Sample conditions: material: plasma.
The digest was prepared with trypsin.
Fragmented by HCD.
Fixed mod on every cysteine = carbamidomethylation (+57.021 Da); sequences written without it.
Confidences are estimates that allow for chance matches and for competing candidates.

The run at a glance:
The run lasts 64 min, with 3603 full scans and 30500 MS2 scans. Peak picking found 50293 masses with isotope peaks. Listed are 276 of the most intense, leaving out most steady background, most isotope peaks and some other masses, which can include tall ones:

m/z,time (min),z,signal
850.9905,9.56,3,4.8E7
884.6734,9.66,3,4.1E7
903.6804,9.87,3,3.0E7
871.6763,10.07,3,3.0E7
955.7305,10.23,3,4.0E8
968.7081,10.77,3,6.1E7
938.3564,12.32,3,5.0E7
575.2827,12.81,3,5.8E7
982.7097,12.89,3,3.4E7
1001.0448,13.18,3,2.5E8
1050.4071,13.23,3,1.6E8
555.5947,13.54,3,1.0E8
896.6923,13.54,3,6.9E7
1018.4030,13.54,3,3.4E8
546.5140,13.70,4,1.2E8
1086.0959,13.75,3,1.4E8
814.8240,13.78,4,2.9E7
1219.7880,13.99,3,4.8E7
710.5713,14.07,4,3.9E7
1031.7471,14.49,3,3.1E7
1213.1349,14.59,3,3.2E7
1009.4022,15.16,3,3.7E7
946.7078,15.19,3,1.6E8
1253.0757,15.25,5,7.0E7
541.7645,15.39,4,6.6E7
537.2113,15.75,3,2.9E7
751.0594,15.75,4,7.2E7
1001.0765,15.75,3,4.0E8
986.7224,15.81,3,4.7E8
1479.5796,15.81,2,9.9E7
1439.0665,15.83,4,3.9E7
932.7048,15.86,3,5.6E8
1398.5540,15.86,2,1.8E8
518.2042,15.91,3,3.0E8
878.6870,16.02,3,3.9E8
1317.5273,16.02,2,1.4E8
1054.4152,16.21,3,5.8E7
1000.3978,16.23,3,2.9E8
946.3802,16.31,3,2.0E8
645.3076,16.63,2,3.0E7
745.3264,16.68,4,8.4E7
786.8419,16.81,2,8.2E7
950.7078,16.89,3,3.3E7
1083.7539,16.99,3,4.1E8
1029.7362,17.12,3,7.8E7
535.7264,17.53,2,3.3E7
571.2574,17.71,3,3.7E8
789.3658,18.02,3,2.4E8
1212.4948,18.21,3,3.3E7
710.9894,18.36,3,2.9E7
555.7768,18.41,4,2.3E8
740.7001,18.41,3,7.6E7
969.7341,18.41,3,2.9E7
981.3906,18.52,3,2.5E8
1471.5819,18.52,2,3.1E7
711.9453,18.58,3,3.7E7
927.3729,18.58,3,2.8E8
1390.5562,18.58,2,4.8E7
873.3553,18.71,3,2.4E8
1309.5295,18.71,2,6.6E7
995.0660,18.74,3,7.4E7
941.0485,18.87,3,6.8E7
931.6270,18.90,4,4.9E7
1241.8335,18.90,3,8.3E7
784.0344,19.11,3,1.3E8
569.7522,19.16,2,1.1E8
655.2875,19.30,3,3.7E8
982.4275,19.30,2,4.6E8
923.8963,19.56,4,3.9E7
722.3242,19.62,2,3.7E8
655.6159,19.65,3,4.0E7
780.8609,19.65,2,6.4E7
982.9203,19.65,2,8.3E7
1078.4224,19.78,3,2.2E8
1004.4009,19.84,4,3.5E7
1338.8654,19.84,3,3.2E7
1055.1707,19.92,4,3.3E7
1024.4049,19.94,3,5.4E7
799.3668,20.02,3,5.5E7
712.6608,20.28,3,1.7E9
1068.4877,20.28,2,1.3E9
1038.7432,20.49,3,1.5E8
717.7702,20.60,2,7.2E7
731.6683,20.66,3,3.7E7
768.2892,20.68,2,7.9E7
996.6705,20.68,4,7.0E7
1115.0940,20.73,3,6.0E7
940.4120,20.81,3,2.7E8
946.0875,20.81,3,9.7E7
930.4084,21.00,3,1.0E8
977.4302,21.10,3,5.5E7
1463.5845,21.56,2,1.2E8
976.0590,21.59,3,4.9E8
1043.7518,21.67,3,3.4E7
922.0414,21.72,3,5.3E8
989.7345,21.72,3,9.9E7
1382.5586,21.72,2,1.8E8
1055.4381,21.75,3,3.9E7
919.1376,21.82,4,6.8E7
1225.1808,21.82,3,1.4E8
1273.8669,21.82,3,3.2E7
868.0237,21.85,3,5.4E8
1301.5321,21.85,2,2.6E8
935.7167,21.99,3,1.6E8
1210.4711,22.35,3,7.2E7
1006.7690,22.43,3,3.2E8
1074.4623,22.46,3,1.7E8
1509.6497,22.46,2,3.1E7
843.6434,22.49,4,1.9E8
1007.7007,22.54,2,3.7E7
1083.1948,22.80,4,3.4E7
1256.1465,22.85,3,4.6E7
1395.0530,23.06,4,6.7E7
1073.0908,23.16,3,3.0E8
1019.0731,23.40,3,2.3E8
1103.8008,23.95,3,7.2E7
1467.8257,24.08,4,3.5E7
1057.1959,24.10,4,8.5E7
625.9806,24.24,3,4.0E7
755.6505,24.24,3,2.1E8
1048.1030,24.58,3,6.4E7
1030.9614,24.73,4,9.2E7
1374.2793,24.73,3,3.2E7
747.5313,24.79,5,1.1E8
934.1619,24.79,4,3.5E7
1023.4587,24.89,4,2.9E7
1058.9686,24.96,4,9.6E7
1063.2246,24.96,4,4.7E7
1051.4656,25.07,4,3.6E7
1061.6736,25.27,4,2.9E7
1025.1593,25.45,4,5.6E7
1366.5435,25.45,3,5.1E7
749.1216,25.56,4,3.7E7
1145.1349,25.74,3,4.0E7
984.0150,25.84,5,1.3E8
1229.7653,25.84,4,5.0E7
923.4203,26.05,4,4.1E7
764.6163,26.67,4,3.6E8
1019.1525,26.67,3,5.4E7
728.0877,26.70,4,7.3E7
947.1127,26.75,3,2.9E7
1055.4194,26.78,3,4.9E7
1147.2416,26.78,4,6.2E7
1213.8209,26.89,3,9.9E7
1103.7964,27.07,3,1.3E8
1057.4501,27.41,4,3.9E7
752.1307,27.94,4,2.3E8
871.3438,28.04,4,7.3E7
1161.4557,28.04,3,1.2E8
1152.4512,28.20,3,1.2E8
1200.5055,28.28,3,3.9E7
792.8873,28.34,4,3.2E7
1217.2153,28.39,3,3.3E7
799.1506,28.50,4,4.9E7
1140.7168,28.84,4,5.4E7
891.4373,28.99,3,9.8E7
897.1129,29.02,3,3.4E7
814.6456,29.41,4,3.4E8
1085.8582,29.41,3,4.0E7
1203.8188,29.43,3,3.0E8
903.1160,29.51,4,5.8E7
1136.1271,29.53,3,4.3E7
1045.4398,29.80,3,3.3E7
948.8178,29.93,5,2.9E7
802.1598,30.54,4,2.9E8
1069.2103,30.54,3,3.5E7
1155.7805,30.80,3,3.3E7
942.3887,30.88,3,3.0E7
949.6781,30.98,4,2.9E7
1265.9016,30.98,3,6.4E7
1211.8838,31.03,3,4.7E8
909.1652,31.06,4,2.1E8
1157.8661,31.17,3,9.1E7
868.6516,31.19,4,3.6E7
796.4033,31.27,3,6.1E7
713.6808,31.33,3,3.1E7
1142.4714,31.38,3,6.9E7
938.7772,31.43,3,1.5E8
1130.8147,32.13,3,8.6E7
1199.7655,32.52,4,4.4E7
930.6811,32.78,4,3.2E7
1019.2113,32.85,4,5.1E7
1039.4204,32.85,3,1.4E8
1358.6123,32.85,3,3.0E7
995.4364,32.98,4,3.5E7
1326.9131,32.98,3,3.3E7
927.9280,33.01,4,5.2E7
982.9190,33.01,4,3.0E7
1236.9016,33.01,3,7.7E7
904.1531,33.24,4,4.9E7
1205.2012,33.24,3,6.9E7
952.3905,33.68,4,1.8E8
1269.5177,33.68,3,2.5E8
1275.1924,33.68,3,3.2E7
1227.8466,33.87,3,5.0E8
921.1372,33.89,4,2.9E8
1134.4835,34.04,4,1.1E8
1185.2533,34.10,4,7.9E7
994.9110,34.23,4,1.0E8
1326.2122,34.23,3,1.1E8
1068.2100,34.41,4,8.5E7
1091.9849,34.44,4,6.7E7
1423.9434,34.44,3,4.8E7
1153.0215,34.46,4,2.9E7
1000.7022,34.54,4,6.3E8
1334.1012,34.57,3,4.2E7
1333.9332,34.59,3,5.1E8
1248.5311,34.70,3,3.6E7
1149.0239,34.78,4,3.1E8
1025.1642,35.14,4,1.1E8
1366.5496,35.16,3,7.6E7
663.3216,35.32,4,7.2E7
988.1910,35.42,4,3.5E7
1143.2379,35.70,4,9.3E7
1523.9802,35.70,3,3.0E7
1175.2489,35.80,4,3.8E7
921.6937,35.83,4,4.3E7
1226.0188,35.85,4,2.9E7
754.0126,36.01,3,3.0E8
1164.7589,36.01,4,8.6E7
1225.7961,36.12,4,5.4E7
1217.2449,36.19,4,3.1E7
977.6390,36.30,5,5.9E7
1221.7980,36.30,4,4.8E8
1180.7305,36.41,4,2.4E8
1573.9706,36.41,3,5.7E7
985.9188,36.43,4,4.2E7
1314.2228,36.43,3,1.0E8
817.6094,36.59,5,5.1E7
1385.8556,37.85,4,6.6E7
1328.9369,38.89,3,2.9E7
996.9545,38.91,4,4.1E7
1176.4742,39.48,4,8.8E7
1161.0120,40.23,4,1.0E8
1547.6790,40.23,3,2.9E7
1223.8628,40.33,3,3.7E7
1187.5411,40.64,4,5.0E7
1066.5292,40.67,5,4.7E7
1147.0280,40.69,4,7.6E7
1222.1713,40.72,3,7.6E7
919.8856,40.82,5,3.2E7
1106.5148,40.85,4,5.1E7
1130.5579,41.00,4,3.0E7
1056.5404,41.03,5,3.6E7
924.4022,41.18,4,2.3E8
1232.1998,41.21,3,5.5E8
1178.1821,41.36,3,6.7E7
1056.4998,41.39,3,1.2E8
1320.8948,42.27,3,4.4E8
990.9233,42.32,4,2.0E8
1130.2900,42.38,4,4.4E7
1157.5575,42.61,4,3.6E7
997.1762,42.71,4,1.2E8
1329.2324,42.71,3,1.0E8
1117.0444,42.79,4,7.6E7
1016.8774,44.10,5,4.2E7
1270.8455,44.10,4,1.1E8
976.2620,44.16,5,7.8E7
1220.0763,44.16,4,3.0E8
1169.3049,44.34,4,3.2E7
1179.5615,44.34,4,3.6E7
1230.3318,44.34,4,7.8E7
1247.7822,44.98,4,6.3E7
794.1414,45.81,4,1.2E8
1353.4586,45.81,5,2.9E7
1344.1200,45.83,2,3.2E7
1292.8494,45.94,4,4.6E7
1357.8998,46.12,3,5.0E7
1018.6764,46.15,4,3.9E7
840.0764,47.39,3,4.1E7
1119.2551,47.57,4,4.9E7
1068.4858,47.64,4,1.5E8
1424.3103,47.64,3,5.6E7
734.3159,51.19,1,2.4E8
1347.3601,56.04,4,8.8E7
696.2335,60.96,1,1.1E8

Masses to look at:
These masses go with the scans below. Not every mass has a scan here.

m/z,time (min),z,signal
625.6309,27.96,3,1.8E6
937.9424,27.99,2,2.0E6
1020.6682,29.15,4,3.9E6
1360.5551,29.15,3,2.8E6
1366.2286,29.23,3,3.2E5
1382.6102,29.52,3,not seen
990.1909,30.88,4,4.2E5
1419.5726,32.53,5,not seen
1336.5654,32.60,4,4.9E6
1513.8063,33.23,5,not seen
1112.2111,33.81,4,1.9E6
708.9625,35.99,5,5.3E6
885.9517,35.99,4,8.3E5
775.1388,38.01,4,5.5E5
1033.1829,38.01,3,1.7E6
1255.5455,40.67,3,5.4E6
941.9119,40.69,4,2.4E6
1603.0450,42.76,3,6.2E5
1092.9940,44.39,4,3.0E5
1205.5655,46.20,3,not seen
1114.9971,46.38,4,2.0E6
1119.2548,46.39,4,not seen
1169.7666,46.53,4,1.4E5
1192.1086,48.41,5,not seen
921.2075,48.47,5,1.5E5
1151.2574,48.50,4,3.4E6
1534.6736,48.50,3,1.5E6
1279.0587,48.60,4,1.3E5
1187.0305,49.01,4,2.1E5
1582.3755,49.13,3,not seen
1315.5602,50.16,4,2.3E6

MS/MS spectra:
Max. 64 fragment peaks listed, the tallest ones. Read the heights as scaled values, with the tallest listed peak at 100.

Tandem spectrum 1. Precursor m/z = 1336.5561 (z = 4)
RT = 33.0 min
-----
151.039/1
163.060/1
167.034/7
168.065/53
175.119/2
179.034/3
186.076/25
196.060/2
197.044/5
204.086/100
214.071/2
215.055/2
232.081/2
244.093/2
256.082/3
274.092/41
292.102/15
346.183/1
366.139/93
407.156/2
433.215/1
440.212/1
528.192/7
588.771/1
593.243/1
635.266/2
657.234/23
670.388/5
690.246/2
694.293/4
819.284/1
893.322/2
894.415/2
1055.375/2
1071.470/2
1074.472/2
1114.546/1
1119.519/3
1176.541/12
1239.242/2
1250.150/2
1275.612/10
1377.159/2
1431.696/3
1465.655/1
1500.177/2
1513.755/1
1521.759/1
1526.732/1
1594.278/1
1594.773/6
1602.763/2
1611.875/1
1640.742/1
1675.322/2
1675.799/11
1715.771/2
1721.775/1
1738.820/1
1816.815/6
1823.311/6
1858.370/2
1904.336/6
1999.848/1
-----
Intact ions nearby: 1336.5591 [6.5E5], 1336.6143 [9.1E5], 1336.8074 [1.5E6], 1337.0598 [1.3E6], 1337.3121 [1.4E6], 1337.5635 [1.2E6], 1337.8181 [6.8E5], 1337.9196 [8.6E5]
Leading candidate: unassigned

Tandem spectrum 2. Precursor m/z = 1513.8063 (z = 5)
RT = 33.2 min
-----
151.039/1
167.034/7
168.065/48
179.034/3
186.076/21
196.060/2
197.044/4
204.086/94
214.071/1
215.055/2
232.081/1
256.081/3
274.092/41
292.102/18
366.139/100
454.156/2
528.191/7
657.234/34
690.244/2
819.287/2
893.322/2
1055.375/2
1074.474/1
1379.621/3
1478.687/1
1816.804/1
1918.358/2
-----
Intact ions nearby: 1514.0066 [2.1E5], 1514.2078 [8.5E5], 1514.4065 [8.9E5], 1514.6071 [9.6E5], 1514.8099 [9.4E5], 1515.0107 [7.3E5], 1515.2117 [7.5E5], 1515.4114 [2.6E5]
Leading candidate: not identified

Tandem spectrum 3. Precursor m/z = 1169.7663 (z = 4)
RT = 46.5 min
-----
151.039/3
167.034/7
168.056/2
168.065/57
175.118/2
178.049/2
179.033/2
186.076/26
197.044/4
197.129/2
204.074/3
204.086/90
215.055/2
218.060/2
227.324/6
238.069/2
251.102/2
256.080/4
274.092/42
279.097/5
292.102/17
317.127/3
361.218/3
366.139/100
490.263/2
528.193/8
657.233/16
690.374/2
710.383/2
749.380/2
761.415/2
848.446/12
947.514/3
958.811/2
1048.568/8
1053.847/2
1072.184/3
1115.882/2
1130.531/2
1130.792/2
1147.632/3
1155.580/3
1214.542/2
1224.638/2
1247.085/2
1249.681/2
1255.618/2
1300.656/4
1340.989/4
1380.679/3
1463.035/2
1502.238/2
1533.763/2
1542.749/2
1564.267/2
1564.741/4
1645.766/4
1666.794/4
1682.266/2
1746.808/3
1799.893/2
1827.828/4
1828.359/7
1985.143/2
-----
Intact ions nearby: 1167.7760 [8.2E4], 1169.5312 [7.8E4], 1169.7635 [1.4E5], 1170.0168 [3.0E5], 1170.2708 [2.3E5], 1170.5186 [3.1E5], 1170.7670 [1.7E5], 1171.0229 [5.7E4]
Leading candidate: GCVLLSYLN[Glycan:HexNAc5Hex6NeuAc1]ETVTVSASLESVR - 0.90
Marked peaks: 168.065 -> oxonium HexNAc-2H2O; 175.118 -> y1; 186.076 -> oxonium HexNAc-H2O; 204.086 -> oxonium HexNAc; 218.060 -> b2; 251.102 -> int SY; 274.092 -> oxonium NeuAc-H2O; 292.102 -> oxonium NeuAc; 317.127 -> b3; 361.218 -> y3; 366.139 -> oxonium HexHexNAc; 490.263 -> y4; 528.193 -> oxonium Hex2HexNAc; 657.233 -> oxonium HexHexNAcNeuAc; 690.374 -> y6; 761.415 -> y7; 848.446 -> y8; 947.514 -> y9; 1048.568 -> y10; 1147.632 -> y11; 1300.656 -> Y1++; 1564.267 -> Y4++

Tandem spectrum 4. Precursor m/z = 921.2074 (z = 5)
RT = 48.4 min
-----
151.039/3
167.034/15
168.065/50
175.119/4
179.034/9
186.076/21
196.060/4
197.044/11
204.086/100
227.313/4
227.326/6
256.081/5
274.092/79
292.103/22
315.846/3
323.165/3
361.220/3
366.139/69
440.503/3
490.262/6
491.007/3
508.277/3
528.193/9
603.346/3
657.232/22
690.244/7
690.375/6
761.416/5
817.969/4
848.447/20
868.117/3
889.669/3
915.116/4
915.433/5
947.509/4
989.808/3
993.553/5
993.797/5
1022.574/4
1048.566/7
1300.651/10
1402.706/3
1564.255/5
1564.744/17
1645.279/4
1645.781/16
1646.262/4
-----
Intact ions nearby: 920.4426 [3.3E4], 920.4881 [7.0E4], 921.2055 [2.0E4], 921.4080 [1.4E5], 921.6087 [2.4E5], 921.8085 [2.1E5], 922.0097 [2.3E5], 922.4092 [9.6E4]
Leading candidate: GCVLLSYLN[Glycan:HexNAc4Hex5NeuAc2]ETVTVSASLESVR - 0.90
Marked peaks: 168.065 -> oxonium HexNAc-2H2O; 175.119 -> y1; 186.076 -> oxonium HexNAc-H2O; 204.086 -> oxonium HexNAc; 274.092 -> oxonium NeuAc-H2O; 292.103 -> oxonium NeuAc; 361.220 -> y3; 366.139 -> oxonium HexHexNAc; 490.262 -> y4; 528.193 -> oxonium Hex2HexNAc; 603.346 -> y5; 657.232 -> oxonium HexHexNAcNeuAc; 690.375 -> y6; 761.416 -> y7; 848.447 -> y8; 947.509 -> y9; 1048.566 -> y10; 1300.651 -> Y1++; 1564.255 -> Y4++; 1564.744 -> Y4++ 13C; 1645.279 -> Y5++

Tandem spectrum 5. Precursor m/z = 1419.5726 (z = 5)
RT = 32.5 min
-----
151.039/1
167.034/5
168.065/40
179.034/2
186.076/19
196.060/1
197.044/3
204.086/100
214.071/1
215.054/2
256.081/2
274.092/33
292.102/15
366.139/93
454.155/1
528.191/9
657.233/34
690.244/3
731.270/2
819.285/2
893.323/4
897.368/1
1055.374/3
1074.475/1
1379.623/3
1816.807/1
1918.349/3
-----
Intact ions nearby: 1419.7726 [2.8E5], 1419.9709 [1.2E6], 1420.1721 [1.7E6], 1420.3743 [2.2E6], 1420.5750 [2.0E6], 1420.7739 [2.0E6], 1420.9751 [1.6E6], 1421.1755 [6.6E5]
Leading candidate: no confident match

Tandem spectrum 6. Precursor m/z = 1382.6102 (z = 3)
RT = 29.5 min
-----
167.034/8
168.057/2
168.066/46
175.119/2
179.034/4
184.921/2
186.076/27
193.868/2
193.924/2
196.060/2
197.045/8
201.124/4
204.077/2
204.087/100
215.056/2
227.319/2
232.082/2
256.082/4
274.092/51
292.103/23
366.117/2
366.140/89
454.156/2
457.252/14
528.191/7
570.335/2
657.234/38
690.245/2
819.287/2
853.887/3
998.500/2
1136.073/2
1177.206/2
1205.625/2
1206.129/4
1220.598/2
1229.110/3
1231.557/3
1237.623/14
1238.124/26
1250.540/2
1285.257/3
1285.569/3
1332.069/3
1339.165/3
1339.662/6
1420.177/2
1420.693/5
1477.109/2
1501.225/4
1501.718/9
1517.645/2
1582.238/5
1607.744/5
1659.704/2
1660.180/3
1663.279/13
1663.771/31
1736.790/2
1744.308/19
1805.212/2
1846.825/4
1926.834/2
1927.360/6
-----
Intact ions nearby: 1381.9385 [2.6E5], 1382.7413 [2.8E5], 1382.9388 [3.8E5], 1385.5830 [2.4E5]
Leading candidate: TVLTPATNHM[Oxidation]GNVTFTIPANR, glycosylated (about 1874 Da of glycan, composition uncertain), taking the precursor as the M+1 isotope peak - 0.90
Marked peaks: 168.066 -> oxonium HexNAc-2H2O; 175.119 -> y1; 186.076 -> oxonium HexNAc-H2O; 201.124 -> b2; 204.087 -> oxonium HexNAc; 366.140 -> oxonium HexHexNAc; 457.252 -> y4; 528.191 -> oxonium Hex2HexNAc; 570.335 -> y5; 1136.073 -> Y0++; 1237.623 -> Y1++; 1238.124 -> Y1++ 13C; 1339.165 -> Y2++; 1339.662 -> Y2++ 13C; 1420.177 -> Y3++; 1501.225 -> Y4++; 1501.718 -> Y4++ 13C; 1582.238 -> Y5++

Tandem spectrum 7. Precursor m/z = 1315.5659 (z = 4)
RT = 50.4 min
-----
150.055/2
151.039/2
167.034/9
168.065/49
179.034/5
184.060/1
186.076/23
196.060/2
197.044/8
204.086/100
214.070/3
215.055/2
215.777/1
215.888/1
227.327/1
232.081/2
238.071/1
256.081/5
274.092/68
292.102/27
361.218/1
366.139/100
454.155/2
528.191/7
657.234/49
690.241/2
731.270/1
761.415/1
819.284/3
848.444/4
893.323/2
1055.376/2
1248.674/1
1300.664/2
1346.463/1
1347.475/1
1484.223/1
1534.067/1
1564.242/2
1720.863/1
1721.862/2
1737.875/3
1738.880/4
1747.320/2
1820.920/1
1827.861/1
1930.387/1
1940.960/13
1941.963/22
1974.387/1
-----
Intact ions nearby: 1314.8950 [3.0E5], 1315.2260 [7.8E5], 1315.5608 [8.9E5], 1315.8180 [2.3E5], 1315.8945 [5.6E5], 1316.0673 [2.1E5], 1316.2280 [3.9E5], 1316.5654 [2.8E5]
Leading candidate: none found

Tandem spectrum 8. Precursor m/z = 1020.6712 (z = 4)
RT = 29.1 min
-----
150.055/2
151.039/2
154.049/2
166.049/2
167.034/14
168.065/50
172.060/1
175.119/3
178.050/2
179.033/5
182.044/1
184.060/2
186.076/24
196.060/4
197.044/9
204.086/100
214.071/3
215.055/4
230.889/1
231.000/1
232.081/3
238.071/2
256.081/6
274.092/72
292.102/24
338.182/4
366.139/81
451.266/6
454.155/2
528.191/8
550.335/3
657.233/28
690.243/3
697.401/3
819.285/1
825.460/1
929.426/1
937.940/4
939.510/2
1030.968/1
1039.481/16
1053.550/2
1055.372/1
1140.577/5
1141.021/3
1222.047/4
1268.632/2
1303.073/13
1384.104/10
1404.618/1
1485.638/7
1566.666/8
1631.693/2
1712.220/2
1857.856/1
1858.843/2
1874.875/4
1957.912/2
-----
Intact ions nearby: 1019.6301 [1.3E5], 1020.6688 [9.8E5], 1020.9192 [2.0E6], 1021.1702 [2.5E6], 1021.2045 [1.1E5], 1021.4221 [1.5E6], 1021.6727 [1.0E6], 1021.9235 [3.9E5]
Leading candidate: YNSQN[Glycan:HexNAc4Hex5NeuAc2]QSNNQFVLYR - 0.90
Marked peaks: 168.065 -> oxonium HexNAc-2H2O; 175.119 -> y1; 186.076 -> oxonium HexNAc-H2O; 204.086 -> oxonium HexNAc; 274.092 -> oxonium NeuAc-H2O; 292.102 -> oxonium NeuAc; 338.182 -> y2; 366.139 -> oxonium HexHexNAc; 451.266 -> y3; 528.191 -> oxonium Hex2HexNAc; 550.335 -> y4; 657.233 -> oxonium HexHexNAcNeuAc; 697.401 -> y5; 825.460 -> y6; 937.940 -> Y0++; 939.510 -> y7; 1039.481 -> Y1++; 1053.550 -> y8; 1140.577 -> y9; 1141.021 -> Y2++; 1222.047 -> Y3++; 1268.632 -> y10; 1303.073 -> Y4++; 1384.104 -> Y5++; 1874.875 -> Y0

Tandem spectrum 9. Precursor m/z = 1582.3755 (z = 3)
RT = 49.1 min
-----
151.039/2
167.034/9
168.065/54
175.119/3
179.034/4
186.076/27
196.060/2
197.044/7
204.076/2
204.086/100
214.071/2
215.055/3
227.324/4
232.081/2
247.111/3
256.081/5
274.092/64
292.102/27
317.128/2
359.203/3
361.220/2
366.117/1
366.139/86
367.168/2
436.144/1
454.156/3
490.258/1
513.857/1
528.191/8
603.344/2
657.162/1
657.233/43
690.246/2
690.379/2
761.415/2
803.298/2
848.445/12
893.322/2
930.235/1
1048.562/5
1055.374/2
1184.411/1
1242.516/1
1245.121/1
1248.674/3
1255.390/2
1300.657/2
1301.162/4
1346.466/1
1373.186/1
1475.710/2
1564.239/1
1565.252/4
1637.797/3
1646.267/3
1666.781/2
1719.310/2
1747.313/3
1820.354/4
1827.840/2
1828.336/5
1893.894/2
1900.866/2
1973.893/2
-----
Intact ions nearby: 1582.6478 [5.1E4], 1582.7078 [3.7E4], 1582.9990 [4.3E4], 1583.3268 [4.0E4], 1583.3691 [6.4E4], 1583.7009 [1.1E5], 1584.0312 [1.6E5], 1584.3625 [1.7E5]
Leading candidate: GCVLLSYLNETVTVSASLESVR with an N-glycan of about 2346 Da, composition not settled, taking the precursor as the M+2 isotope peak - 0.90
Marked peaks: 168.065 -> oxonium HexNAc-2H2O; 175.119 -> y1; 186.076 -> oxonium HexNAc-H2O; 204.086 -> oxonium HexNAc; 317.128 -> b3; 361.220 -> y3; 366.139 -> oxonium HexHexNAc; 490.258 -> y4; 528.191 -> oxonium Hex2HexNAc; 603.344 -> y5; 690.379 -> y6; 761.415 -> y7; 848.445 -> y8; 1048.562 -> y10; 1248.674 -> y12; 1300.657 -> Y1++; 1301.162 -> Y1++ 13C; 1564.239 -> Y4++

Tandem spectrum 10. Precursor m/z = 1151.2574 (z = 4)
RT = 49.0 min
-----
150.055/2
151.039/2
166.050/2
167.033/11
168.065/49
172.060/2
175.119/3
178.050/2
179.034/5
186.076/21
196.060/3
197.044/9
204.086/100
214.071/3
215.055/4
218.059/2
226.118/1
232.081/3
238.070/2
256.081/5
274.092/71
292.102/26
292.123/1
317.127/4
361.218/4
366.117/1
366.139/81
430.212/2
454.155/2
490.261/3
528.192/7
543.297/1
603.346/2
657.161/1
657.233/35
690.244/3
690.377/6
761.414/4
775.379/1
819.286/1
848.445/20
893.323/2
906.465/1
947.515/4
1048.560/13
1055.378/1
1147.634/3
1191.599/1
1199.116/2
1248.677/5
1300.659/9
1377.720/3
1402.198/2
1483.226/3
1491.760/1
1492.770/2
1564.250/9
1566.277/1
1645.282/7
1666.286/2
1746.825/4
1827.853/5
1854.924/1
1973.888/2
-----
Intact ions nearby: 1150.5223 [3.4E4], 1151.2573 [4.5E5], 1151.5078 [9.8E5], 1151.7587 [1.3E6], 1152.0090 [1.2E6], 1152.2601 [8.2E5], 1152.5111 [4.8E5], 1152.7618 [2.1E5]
Leading candidate: GCVLLSYLN[Glycan:HexNAc4Hex5NeuAc2]ETVTVSASLESVR - 0.90
Marked peaks: 168.065 -> oxonium HexNAc-2H2O; 175.119 -> y1; 186.076 -> oxonium HexNAc-H2O; 204.086 -> oxonium HexNAc; 218.059 -> b2; 274.092 -> oxonium NeuAc-H2O; 292.102 -> oxonium NeuAc; 317.127 -> b3; 361.218 -> y3; 366.139 -> oxonium HexHexNAc; 430.212 -> b4; 490.261 -> y4; 528.192 -> oxonium Hex2HexNAc; 543.297 -> b5; 603.346 -> y5; 657.233 -> oxonium HexHexNAcNeuAc; 690.377 -> y6; 761.414 -> y7; 775.379 -> b7-H2O; 848.445 -> y8; 947.515 -> y9; 1048.560 -> y10; 1147.634 -> y11; 1199.116 -> Y0++; 1248.677 -> y12; 1300.659 -> Y1++; 1377.720 -> y13; 1402.198 -> Y2++; 1483.226 -> Y3++; 1491.760 -> y14; 1492.770 -> y14 13C; 1564.250 -> Y4++; 1645.282 -> Y5++

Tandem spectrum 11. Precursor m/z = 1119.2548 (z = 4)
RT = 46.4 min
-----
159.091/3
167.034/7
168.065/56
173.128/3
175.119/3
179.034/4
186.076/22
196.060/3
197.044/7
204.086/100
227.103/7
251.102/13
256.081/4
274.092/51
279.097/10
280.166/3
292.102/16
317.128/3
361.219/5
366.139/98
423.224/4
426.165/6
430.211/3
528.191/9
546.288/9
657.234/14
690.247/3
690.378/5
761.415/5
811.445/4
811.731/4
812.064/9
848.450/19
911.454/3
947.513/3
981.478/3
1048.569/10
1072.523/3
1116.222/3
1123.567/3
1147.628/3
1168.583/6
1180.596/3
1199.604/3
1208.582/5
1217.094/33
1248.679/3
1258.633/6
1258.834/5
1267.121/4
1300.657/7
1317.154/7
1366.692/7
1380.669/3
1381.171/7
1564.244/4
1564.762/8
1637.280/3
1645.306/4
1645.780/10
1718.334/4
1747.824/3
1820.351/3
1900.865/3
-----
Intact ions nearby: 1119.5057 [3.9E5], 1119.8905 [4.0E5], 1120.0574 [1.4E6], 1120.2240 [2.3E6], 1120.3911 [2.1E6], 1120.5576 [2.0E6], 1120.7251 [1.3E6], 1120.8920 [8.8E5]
Leading candidate: GCVLLSYLNETVTVSASLESVR with an N-glycan of about 2077 Da, composition not settled - 0.90
Marked peaks: 168.065 -> oxonium HexNAc-2H2O; 175.119 -> y1; 186.076 -> oxonium HexNAc-H2O; 204.086 -> oxonium HexNAc; 251.102 -> int SY; 317.128 -> b3; 361.219 -> y3; 366.139 -> oxonium HexHexNAc; 430.211 -> b4; 528.191 -> oxonium Hex2HexNAc; 690.378 -> y6; 761.415 -> y7; 848.450 -> y8; 947.513 -> y9; 1048.569 -> y10; 1147.628 -> y11; 1248.679 -> y12; 1300.657 -> Y1++; 1564.244 -> Y4++

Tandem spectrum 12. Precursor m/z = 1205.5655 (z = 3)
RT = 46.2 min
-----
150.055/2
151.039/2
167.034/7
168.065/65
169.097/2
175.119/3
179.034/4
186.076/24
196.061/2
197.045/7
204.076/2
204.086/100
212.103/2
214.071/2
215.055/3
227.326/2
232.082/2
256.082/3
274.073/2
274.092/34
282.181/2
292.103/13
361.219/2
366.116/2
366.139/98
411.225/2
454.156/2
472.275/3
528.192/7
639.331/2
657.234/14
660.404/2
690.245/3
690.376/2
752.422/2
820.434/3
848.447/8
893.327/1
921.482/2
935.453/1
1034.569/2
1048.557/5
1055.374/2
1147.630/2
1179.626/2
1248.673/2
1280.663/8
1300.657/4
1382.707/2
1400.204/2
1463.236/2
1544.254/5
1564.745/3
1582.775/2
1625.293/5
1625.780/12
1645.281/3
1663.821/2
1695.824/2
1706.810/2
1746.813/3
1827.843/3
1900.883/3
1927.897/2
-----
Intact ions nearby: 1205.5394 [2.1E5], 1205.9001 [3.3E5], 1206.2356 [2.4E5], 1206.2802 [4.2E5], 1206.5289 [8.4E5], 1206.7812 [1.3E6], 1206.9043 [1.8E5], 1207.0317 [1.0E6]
Leading candidate: GCVLLSYLNETVTVSASLESVR carrying about 1216 Da of N-glycan of unsettled composition, taking the precursor as the M+1 isotope peak - 0.90
Marked peaks: 168.065 -> oxonium HexNAc-2H2O; 175.119 -> y1; 186.076 -> oxonium HexNAc-H2O; 204.086 -> oxonium HexNAc; 361.219 -> y3; 366.139 -> oxonium HexHexNAc; 528.192 -> oxonium Hex2HexNAc; 690.376 -> y6; 848.447 -> y8; 1048.557 -> y10; 1147.630 -> y11; 1248.673 -> y12; 1300.657 -> Y1++; 1645.281 -> Y5++

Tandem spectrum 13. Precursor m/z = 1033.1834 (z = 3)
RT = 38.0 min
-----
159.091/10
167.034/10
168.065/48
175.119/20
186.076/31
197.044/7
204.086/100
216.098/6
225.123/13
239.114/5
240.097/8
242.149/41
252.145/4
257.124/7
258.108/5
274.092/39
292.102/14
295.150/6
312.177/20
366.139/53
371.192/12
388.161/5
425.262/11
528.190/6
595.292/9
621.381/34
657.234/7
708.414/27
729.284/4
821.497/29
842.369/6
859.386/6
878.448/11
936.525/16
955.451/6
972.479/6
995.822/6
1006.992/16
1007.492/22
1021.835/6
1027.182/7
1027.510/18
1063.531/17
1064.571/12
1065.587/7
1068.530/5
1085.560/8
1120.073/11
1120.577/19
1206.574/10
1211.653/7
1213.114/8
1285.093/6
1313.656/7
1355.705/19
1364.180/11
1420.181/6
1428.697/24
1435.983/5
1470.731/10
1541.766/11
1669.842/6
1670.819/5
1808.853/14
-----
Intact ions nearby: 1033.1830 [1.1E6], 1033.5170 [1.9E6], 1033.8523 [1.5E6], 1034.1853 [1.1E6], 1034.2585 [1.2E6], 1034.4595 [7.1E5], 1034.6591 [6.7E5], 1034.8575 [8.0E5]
Leading candidate: LQETSNWLLSQQQADGSFQDLSPVIHR - 0.99
Marked peaks: 159.091 -> immonium W; 175.119 -> y1; 216.098 -> int SQ; 225.123 -> b2-NH3; 240.097 -> int QE-H2O; 242.149 -> b2; 257.124 -> int QQ; 258.108 -> int QE; 295.150 -> y2-NH3; 312.177 -> y2; 371.192 -> b3; 388.161 -> int SNW; 425.262 -> y3; 621.381 -> y5; 708.414 -> y6; 821.497 -> y7; 842.369 -> b7-NH3; 859.386 -> b7; 936.525 -> y8; 955.451 -> b8-NH3; 972.479 -> b8; 1006.992 -> y18++; 1007.492 -> y18++ 13C; 1027.182 -> precursor-H2O+++; 1027.510 -> precursor-NH3+++; 1063.531 -> y19++; 1068.530 -> b9-NH3; 1085.560 -> b9; 1120.073 -> y20++; 1120.577 -> y20++ 13C; 1211.653 -> y10; 1213.114 -> y21++; 1313.656 -> y23++; 1355.705 -> y12; 1364.180 -> y24++; 1420.181 -> y25-NH3++; 1428.697 -> b12; 1470.731 -> y13; 1541.766 -> y14

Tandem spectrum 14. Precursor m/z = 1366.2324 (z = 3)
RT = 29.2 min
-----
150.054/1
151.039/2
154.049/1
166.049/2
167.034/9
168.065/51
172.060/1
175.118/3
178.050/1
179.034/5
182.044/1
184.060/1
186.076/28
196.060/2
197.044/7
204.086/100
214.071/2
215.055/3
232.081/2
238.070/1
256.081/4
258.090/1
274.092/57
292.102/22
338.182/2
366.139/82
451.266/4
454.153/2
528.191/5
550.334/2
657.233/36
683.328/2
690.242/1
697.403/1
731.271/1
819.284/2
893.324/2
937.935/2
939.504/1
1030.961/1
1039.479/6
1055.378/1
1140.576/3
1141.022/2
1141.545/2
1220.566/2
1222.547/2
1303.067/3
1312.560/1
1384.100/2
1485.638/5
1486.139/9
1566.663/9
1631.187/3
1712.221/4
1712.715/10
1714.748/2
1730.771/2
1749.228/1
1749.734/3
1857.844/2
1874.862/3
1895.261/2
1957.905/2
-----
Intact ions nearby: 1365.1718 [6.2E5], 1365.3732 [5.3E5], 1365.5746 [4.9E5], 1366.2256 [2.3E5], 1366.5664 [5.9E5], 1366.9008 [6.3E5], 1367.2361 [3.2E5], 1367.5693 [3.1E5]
Leading candidate: YNSQNQSNNQFVLYR, glycosylated (about 2222 Da of glycan, composition uncertain) - 0.90
Marked peaks: 168.065 -> oxonium HexNAc-2H2O; 175.118 -> y1; 186.076 -> oxonium HexNAc-H2O; 204.086 -> oxonium HexNAc; 274.092 -> oxonium NeuAc-H2O; 292.102 -> oxonium NeuAc; 338.182 -> y2; 366.139 -> oxonium HexHexNAc; 451.266 -> y3; 528.191 -> oxonium Hex2HexNAc; 550.334 -> y4; 657.233 -> oxonium HexHexNAcNeuAc; 683.328 -> y11-NH3++; 697.403 -> y5; 937.935 -> Y0++; 939.504 -> y7; 1039.479 -> Y1++; 1140.576 -> y9; 1141.022 -> Y2++; 1303.067 -> Y4++; 1384.100 -> Y5++; 1874.862 -> Y0

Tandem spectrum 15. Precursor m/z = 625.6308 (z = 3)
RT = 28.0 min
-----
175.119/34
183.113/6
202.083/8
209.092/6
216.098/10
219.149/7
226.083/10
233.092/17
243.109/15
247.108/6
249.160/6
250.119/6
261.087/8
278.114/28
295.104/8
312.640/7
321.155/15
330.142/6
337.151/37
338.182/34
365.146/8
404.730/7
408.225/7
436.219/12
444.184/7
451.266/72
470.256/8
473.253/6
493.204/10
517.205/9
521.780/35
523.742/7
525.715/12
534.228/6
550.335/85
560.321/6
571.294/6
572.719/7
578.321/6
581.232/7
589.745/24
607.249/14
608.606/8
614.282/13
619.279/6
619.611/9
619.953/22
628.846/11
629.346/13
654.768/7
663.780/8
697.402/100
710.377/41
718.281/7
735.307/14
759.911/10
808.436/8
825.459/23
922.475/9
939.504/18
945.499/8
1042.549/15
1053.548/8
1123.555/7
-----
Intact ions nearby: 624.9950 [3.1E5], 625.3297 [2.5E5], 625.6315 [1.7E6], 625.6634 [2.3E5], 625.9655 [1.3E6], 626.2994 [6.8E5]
Leading candidate: YNSQNQSNNQFVLYR - 0.99
Marked peaks: 175.119 -> y1; 202.083 -> int NS; 216.098 -> int SQ; 243.109 -> int QN; 250.119 -> a2; 261.087 -> b2-NH3; 278.114 -> b2; 321.155 -> y2-NH3; 330.142 -> int NSQ; 337.151 -> a3; 338.182 -> y2; 365.146 -> b3; 444.184 -> int NSQN; 451.266 -> y3; 470.256 -> y7++; 493.204 -> b4; 550.335 -> y4; 607.249 -> b5; 619.953 -> precursor-NH3+++; 697.402 -> y5; 718.281 -> b6-NH3; 735.307 -> b6; 808.436 -> y6-NH3; 825.459 -> y6; 922.475 -> y7-NH3; 939.504 -> y7; 1053.548 -> y8; 1123.555 -> y9-NH3

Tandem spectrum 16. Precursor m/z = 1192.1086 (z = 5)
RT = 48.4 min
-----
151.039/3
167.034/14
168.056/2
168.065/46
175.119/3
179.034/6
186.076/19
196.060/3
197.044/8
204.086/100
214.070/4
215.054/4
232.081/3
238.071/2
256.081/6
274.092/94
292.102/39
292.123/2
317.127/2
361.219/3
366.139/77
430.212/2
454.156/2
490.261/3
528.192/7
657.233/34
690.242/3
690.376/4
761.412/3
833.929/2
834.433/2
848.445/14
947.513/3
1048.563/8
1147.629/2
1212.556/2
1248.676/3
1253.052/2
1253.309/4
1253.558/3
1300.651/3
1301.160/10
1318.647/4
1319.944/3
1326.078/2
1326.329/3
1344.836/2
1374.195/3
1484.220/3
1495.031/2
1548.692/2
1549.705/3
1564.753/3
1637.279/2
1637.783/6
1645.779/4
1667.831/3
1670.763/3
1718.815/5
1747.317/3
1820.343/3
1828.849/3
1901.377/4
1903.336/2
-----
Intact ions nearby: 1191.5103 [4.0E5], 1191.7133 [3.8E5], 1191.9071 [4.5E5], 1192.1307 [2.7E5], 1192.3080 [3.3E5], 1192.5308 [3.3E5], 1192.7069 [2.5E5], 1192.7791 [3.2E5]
Leading candidate: unknown

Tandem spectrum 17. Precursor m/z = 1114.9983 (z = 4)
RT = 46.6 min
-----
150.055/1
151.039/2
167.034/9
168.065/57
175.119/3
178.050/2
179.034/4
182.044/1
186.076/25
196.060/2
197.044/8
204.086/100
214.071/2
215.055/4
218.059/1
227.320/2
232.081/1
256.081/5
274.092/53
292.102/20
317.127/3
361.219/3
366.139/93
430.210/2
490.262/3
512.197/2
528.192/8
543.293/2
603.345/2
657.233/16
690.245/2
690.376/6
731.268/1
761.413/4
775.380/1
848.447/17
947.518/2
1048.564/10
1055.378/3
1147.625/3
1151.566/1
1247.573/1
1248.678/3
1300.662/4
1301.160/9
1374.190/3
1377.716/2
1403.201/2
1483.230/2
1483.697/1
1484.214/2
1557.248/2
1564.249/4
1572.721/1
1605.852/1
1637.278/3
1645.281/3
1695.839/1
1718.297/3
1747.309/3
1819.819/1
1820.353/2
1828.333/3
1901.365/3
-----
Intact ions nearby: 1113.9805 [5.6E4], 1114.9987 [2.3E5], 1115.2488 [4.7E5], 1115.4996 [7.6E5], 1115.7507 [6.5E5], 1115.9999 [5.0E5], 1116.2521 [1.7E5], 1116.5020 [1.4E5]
Leading candidate: GCVLLSYLN[Glycan:HexNAc4Hex5Fuc1NeuAc1]ETVTVSASLESVR - 0.90
Marked peaks: 168.065 -> oxonium HexNAc-2H2O; 175.119 -> y1; 186.076 -> oxonium HexNAc-H2O; 204.086 -> oxonium HexNAc; 218.059 -> b2; 274.092 -> oxonium NeuAc-H2O; 292.102 -> oxonium NeuAc; 317.127 -> b3; 361.219 -> y3; 366.139 -> oxonium HexHexNAc; 430.210 -> b4; 490.262 -> y4; 512.197 -> oxonium HexHexNAcFuc; 528.192 -> oxonium Hex2HexNAc; 543.293 -> b5; 603.345 -> y5; 657.233 -> oxonium HexHexNAcNeuAc; 690.376 -> y6; 761.413 -> y7; 775.380 -> b7-H2O; 848.447 -> y8; 947.518 -> y9; 1048.564 -> y10; 1147.625 -> y11; 1248.678 -> y12; 1300.662 -> Y1++; 1301.160 -> Y1++ 13C; 1377.716 -> y13; 1483.230 -> Y3++; 1564.249 -> Y4++; 1645.281 -> Y5++

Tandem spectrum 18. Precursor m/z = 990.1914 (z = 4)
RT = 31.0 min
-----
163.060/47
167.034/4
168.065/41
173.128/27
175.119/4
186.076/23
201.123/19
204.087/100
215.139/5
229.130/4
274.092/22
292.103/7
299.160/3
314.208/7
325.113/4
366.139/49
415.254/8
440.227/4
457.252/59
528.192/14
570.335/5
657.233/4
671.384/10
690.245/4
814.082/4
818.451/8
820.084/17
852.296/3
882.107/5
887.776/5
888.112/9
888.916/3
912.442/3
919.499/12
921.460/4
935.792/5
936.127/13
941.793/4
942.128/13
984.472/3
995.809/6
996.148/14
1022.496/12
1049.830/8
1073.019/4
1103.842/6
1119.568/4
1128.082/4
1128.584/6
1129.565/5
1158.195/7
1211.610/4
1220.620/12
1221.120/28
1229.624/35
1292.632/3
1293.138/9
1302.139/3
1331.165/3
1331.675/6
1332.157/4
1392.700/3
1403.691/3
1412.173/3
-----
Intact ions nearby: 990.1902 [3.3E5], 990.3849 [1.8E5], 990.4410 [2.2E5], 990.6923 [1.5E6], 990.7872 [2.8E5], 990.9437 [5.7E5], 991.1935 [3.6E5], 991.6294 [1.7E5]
Leading candidate: TVLTPATNHMGNVTFTIPANR, glycosylated (about 1703 Da of glycan, composition uncertain) - 0.90
Marked peaks: 168.065 -> oxonium HexNAc-2H2O; 173.128 -> a2; 175.119 -> y1; 186.076 -> oxonium HexNAc-H2O; 201.123 -> b2; 204.087 -> oxonium HexNAc; 215.139 -> int LT; 229.130 -> y4++; 314.208 -> b3; 366.139 -> oxonium HexHexNAc; 415.254 -> b4; 440.227 -> y4-NH3; 457.252 -> y4; 528.192 -> oxonium Hex2HexNAc; 570.335 -> y5; 671.384 -> y6; 818.451 -> y7; 820.084 -> Y1+++; 887.776 -> Y2+++; 888.112 -> Y2+++ 13C; 912.442 -> y17-NH3++; 919.499 -> y8; 941.793 -> Y3+++; 942.128 -> Y3+++ 13C; 995.809 -> Y4+++; 996.148 -> Y4+++ 13C; 1049.830 -> Y5+++; 1128.082 -> Y0++; 1128.584 -> Y0++ 13C; 1229.624 -> Y1++; 1331.165 -> Y2++; 1331.675 -> Y2++ 13C

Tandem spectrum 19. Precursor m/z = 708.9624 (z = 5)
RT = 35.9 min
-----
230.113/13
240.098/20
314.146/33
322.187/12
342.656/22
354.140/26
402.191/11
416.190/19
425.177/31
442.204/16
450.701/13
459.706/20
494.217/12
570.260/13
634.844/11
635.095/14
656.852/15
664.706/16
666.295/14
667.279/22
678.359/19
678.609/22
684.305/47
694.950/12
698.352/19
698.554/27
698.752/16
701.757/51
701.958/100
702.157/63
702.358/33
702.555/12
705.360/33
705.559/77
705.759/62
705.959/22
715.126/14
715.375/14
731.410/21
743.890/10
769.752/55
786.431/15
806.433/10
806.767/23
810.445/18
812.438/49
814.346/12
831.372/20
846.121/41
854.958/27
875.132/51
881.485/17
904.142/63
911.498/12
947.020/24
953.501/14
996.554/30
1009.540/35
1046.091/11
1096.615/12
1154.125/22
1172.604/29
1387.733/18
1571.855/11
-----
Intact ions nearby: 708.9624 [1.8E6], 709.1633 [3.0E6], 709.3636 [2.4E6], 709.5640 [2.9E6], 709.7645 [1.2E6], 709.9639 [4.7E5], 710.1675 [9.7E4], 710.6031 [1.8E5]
Leading candidate: QQNAQGGFSSTQDTVVALHALSKYGAATFTRTGK - 0.99
Marked peaks: 230.113 -> int TQ; 240.098 -> b2-NH3; 314.146 -> int QNA; 322.187 -> int ALH; 354.140 -> b3-NH3; 425.177 -> b4-NH3; 442.204 -> b4; 570.260 -> b5; 664.706 -> y19+++; 666.295 -> b7-H2O; 667.279 -> b7-NH3; 684.305 -> b7; 705.360 -> precursor-H2O^5; 705.559 -> precursor-NH3^5; 705.759 -> precursor-NH3^5 13C; 705.959 -> precursor-NH3^5 13C2; 731.410 -> y21+++; 769.752 -> y22+++; 786.431 -> y15++; 810.445 -> y7; 812.438 -> y23+++; 814.346 -> b8-NH3; 831.372 -> b8; 846.121 -> y24+++; 854.958 -> y16++; 875.132 -> y25+++; 881.485 -> y8; 904.142 -> y26+++; 911.498 -> y17++; 947.020 -> y18++; 996.554 -> y19++; 1009.540 -> y10; 1046.091 -> y20++; 1096.615 -> y21++; 1154.125 -> y22++; 1172.604 -> y11; 1387.733 -> y13; 1571.855 -> y15

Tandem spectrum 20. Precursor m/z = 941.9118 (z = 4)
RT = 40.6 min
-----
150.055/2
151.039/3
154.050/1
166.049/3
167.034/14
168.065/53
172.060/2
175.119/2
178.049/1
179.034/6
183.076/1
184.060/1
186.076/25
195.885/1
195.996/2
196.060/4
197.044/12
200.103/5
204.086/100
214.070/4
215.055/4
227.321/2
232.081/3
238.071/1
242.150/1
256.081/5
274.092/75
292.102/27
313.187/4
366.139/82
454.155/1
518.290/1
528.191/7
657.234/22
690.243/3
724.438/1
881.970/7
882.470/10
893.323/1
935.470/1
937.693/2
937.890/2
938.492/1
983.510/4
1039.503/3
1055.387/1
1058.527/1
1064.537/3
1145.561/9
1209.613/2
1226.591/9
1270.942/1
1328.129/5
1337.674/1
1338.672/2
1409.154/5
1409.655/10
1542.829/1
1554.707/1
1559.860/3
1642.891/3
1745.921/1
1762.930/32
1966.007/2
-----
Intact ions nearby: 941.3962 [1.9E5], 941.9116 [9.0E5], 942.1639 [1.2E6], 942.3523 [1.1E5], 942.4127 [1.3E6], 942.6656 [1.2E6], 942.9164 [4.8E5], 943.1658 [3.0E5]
Leading candidate: AQLLQGLGFN[Glycan:HexNAc4Hex5NeuAc2]LTER - 0.90
Marked peaks: 168.065 -> oxonium HexNAc-2H2O; 175.119 -> y1; 183.076 -> b2-NH3; 186.076 -> oxonium HexNAc-H2O; 200.103 -> b2; 204.086 -> oxonium HexNAc; 242.150 -> int QL; 274.092 -> oxonium NeuAc-H2O; 292.102 -> oxonium NeuAc; 313.187 -> b3; 366.139 -> oxonium HexHexNAc; 518.290 -> y4; 528.191 -> oxonium Hex2HexNAc; 657.234 -> oxonium HexHexNAcNeuAc; 724.438 -> b7; 881.970 -> Y1++; 882.470 -> Y1++ 13C; 983.510 -> Y2++; 1064.537 -> Y3++; 1145.561 -> Y4++; 1226.591 -> Y5++; 1559.860 -> Y0; 1762.930 -> Y1; 1966.007 -> Y2

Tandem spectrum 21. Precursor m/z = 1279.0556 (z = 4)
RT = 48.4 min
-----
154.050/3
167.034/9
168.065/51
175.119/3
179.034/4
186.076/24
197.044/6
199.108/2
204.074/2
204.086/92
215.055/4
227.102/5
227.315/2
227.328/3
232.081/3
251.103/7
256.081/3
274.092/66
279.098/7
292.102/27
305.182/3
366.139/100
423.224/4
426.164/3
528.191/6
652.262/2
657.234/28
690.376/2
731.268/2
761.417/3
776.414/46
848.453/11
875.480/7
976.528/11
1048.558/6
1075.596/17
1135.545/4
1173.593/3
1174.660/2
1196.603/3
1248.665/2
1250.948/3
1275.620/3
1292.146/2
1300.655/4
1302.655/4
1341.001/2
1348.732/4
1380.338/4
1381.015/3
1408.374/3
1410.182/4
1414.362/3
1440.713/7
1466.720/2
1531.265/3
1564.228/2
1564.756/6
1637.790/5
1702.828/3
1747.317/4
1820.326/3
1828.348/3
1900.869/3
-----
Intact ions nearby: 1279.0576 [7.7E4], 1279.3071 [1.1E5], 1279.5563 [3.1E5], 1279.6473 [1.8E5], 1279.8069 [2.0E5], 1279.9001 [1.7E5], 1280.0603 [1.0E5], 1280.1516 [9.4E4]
Leading candidate: GCVLLSYLNETVTVSASLESVR carrying about 2716 Da of N-glycan of unsettled composition - 0.90
Marked peaks: 168.065 -> oxonium HexNAc-2H2O; 175.119 -> y1; 186.076 -> oxonium HexNAc-H2O; 204.086 -> oxonium HexNAc; 251.103 -> int SY; 274.092 -> oxonium NeuAc-H2O; 292.102 -> oxonium NeuAc; 366.139 -> oxonium HexHexNAc; 528.191 -> oxonium Hex2HexNAc; 657.234 -> oxonium HexHexNAcNeuAc; 690.376 -> y6; 761.417 -> y7; 848.453 -> y8; 1048.558 -> y10; 1248.665 -> y12; 1300.655 -> Y1++; 1564.228 -> Y4++

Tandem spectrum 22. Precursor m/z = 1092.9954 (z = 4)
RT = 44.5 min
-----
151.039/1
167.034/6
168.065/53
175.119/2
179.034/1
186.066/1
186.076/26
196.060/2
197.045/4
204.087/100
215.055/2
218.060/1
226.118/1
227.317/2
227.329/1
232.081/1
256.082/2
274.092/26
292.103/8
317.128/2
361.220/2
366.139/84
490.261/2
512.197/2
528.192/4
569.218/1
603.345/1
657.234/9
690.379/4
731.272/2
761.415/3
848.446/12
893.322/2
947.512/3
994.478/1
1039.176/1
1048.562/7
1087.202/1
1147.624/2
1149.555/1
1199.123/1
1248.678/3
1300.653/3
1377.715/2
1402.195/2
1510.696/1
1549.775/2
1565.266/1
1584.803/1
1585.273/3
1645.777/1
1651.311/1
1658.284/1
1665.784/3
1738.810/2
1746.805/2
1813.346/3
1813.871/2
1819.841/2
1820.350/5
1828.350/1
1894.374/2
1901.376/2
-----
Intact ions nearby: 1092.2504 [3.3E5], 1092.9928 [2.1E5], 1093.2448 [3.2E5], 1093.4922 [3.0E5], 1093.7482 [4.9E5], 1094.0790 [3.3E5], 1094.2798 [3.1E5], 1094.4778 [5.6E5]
Leading candidate: GCVLLSYLNETVTVSASLESVR carrying about 1972 Da of N-glycan of unsettled composition - 0.90
Marked peaks: 168.065 -> oxonium HexNAc-2H2O; 175.119 -> y1; 186.076 -> oxonium HexNAc-H2O; 204.087 -> oxonium HexNAc; 218.060 -> b2; 317.128 -> b3; 361.220 -> y3; 366.139 -> oxonium HexHexNAc; 490.261 -> y4; 512.197 -> oxonium HexHexNAcFuc; 528.192 -> oxonium Hex2HexNAc; 603.345 -> y5; 690.379 -> y6; 761.415 -> y7; 848.446 -> y8; 947.512 -> y9; 1048.562 -> y10; 1147.624 -> y11; 1149.555 -> b10; 1199.123 -> Y0++; 1248.678 -> y12; 1300.653 -> Y1++; 1377.715 -> y13; 1402.195 -> Y2++; 1549.775 -> b14

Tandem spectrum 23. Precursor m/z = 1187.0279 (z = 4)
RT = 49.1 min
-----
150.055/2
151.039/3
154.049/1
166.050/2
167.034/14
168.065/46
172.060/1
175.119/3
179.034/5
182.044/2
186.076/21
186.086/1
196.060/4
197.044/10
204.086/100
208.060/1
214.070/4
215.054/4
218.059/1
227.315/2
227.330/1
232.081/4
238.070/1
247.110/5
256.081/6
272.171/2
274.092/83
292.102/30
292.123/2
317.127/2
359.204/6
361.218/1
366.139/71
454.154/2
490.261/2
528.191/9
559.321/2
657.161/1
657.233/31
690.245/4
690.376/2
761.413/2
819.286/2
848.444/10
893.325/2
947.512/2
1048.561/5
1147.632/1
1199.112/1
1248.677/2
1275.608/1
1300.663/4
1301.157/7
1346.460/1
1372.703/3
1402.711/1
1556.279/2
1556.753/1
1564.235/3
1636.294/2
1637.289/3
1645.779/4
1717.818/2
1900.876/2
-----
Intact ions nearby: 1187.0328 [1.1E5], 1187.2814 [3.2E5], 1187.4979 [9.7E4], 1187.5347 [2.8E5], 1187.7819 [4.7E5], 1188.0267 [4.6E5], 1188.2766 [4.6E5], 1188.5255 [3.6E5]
Leading candidate: GCVLLSYLNETVTVSASLESVR, glycosylated (about 2346 Da of glycan, composition uncertain), taking the precursor as the M+2 isotope peak - 0.90
Marked peaks: 168.065 -> oxonium HexNAc-2H2O; 175.119 -> y1; 186.076 -> oxonium HexNAc-H2O; 204.086 -> oxonium HexNAc; 218.059 -> b2; 317.127 -> b3; 361.218 -> y3; 366.139 -> oxonium HexHexNAc; 490.261 -> y4; 528.191 -> oxonium Hex2HexNAc; 690.376 -> y6; 761.413 -> y7; 848.444 -> y8; 947.512 -> y9; 1048.561 -> y10; 1147.632 -> y11; 1199.112 -> Y0++; 1248.677 -> y12; 1300.663 -> Y1++; 1301.157 -> Y1++ 13C; 1564.235 -> Y4++

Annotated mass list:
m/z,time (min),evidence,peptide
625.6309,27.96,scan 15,YNSQNQSNNQFVLYR
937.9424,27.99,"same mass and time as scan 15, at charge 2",YNSQNQSNNQFVLYR
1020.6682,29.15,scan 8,YNSQN[Glycan:HexNAc4Hex5NeuAc2]QSNNQFVLYR
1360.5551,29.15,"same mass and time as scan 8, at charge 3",YNSQN[Glycan:HexNAc4Hex5NeuAc2]QSNNQFVLYR
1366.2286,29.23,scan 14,"YNSQNQSNNQFVLYR with an N-glycan of about 2222 Da, composition not settled"
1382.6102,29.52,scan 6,"TVLTPATNHM[Oxidation]GNVTFTIPANR carrying about 1874 Da of N-glycan of unsettled composition, taking the precursor as the M+1 isotope peak"
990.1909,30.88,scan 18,TVLTPATNHMGNVTFTIPANR carrying about 1703 Da of N-glycan of unsettled composition
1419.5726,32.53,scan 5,unknown
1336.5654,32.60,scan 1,unknown
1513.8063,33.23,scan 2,unknown
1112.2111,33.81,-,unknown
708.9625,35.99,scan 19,QQNAQGGFSSTQDTVVALHALSKYGAATFTRTGK
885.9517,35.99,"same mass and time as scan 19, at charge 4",QQNAQGGFSSTQDTVVALHALSKYGAATFTRTGK
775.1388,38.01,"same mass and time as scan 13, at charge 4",LQETSNWLLSQQQADGSFQDLSPVIHR
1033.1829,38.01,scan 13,LQETSNWLLSQQQADGSFQDLSPVIHR
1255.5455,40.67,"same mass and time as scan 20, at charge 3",AQLLQGLGFN[Glycan:HexNAc4Hex5NeuAc2]LTER
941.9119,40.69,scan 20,AQLLQGLGFN[Glycan:HexNAc4Hex5NeuAc2]LTER
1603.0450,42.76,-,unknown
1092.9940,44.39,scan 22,"GCVLLSYLNETVTVSASLESVR, glycosylated (about 1972 Da of glycan, composition uncertain)"
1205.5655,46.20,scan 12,"GCVLLSYLNETVTVSASLESVR carrying about 1216 Da of N-glycan of unsettled composition, taking the precursor as the M+1 isotope peak"
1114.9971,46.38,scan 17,GCVLLSYLN[Glycan:HexNAc4Hex5Fuc1NeuAc1]ETVTVSASLESVR
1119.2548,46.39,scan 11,GCVLLSYLNETVTVSASLESVR plus an N-glycan near 2077 Da; its composition is open
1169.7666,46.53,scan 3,GCVLLSYLN[Glycan:HexNAc5Hex6NeuAc1]ETVTVSASLESVR
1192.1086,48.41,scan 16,unknown
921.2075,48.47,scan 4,GCVLLSYLN[Glycan:HexNAc4Hex5NeuAc2]ETVTVSASLESVR
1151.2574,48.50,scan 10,GCVLLSYLN[Glycan:HexNAc4Hex5NeuAc2]ETVTVSASLESVR
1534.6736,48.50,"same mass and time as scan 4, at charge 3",GCVLLSYLN[Glycan:HexNAc4Hex5NeuAc2]ETVTVSASLESVR
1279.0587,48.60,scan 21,"GCVLLSYLNETVTVSASLESVR with an N-glycan of about 2716 Da, composition not settled"
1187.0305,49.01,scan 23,"GCVLLSYLNETVTVSASLESVR plus an N-glycan near 2346 Da; its composition is open, taking the precursor as the M+2 isotope peak"
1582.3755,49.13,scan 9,"GCVLLSYLNETVTVSASLESVR, glycosylated (about 2346 Da of glycan, composition uncertain), taking the precursor as the M+2 isotope peak"
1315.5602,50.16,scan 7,unknown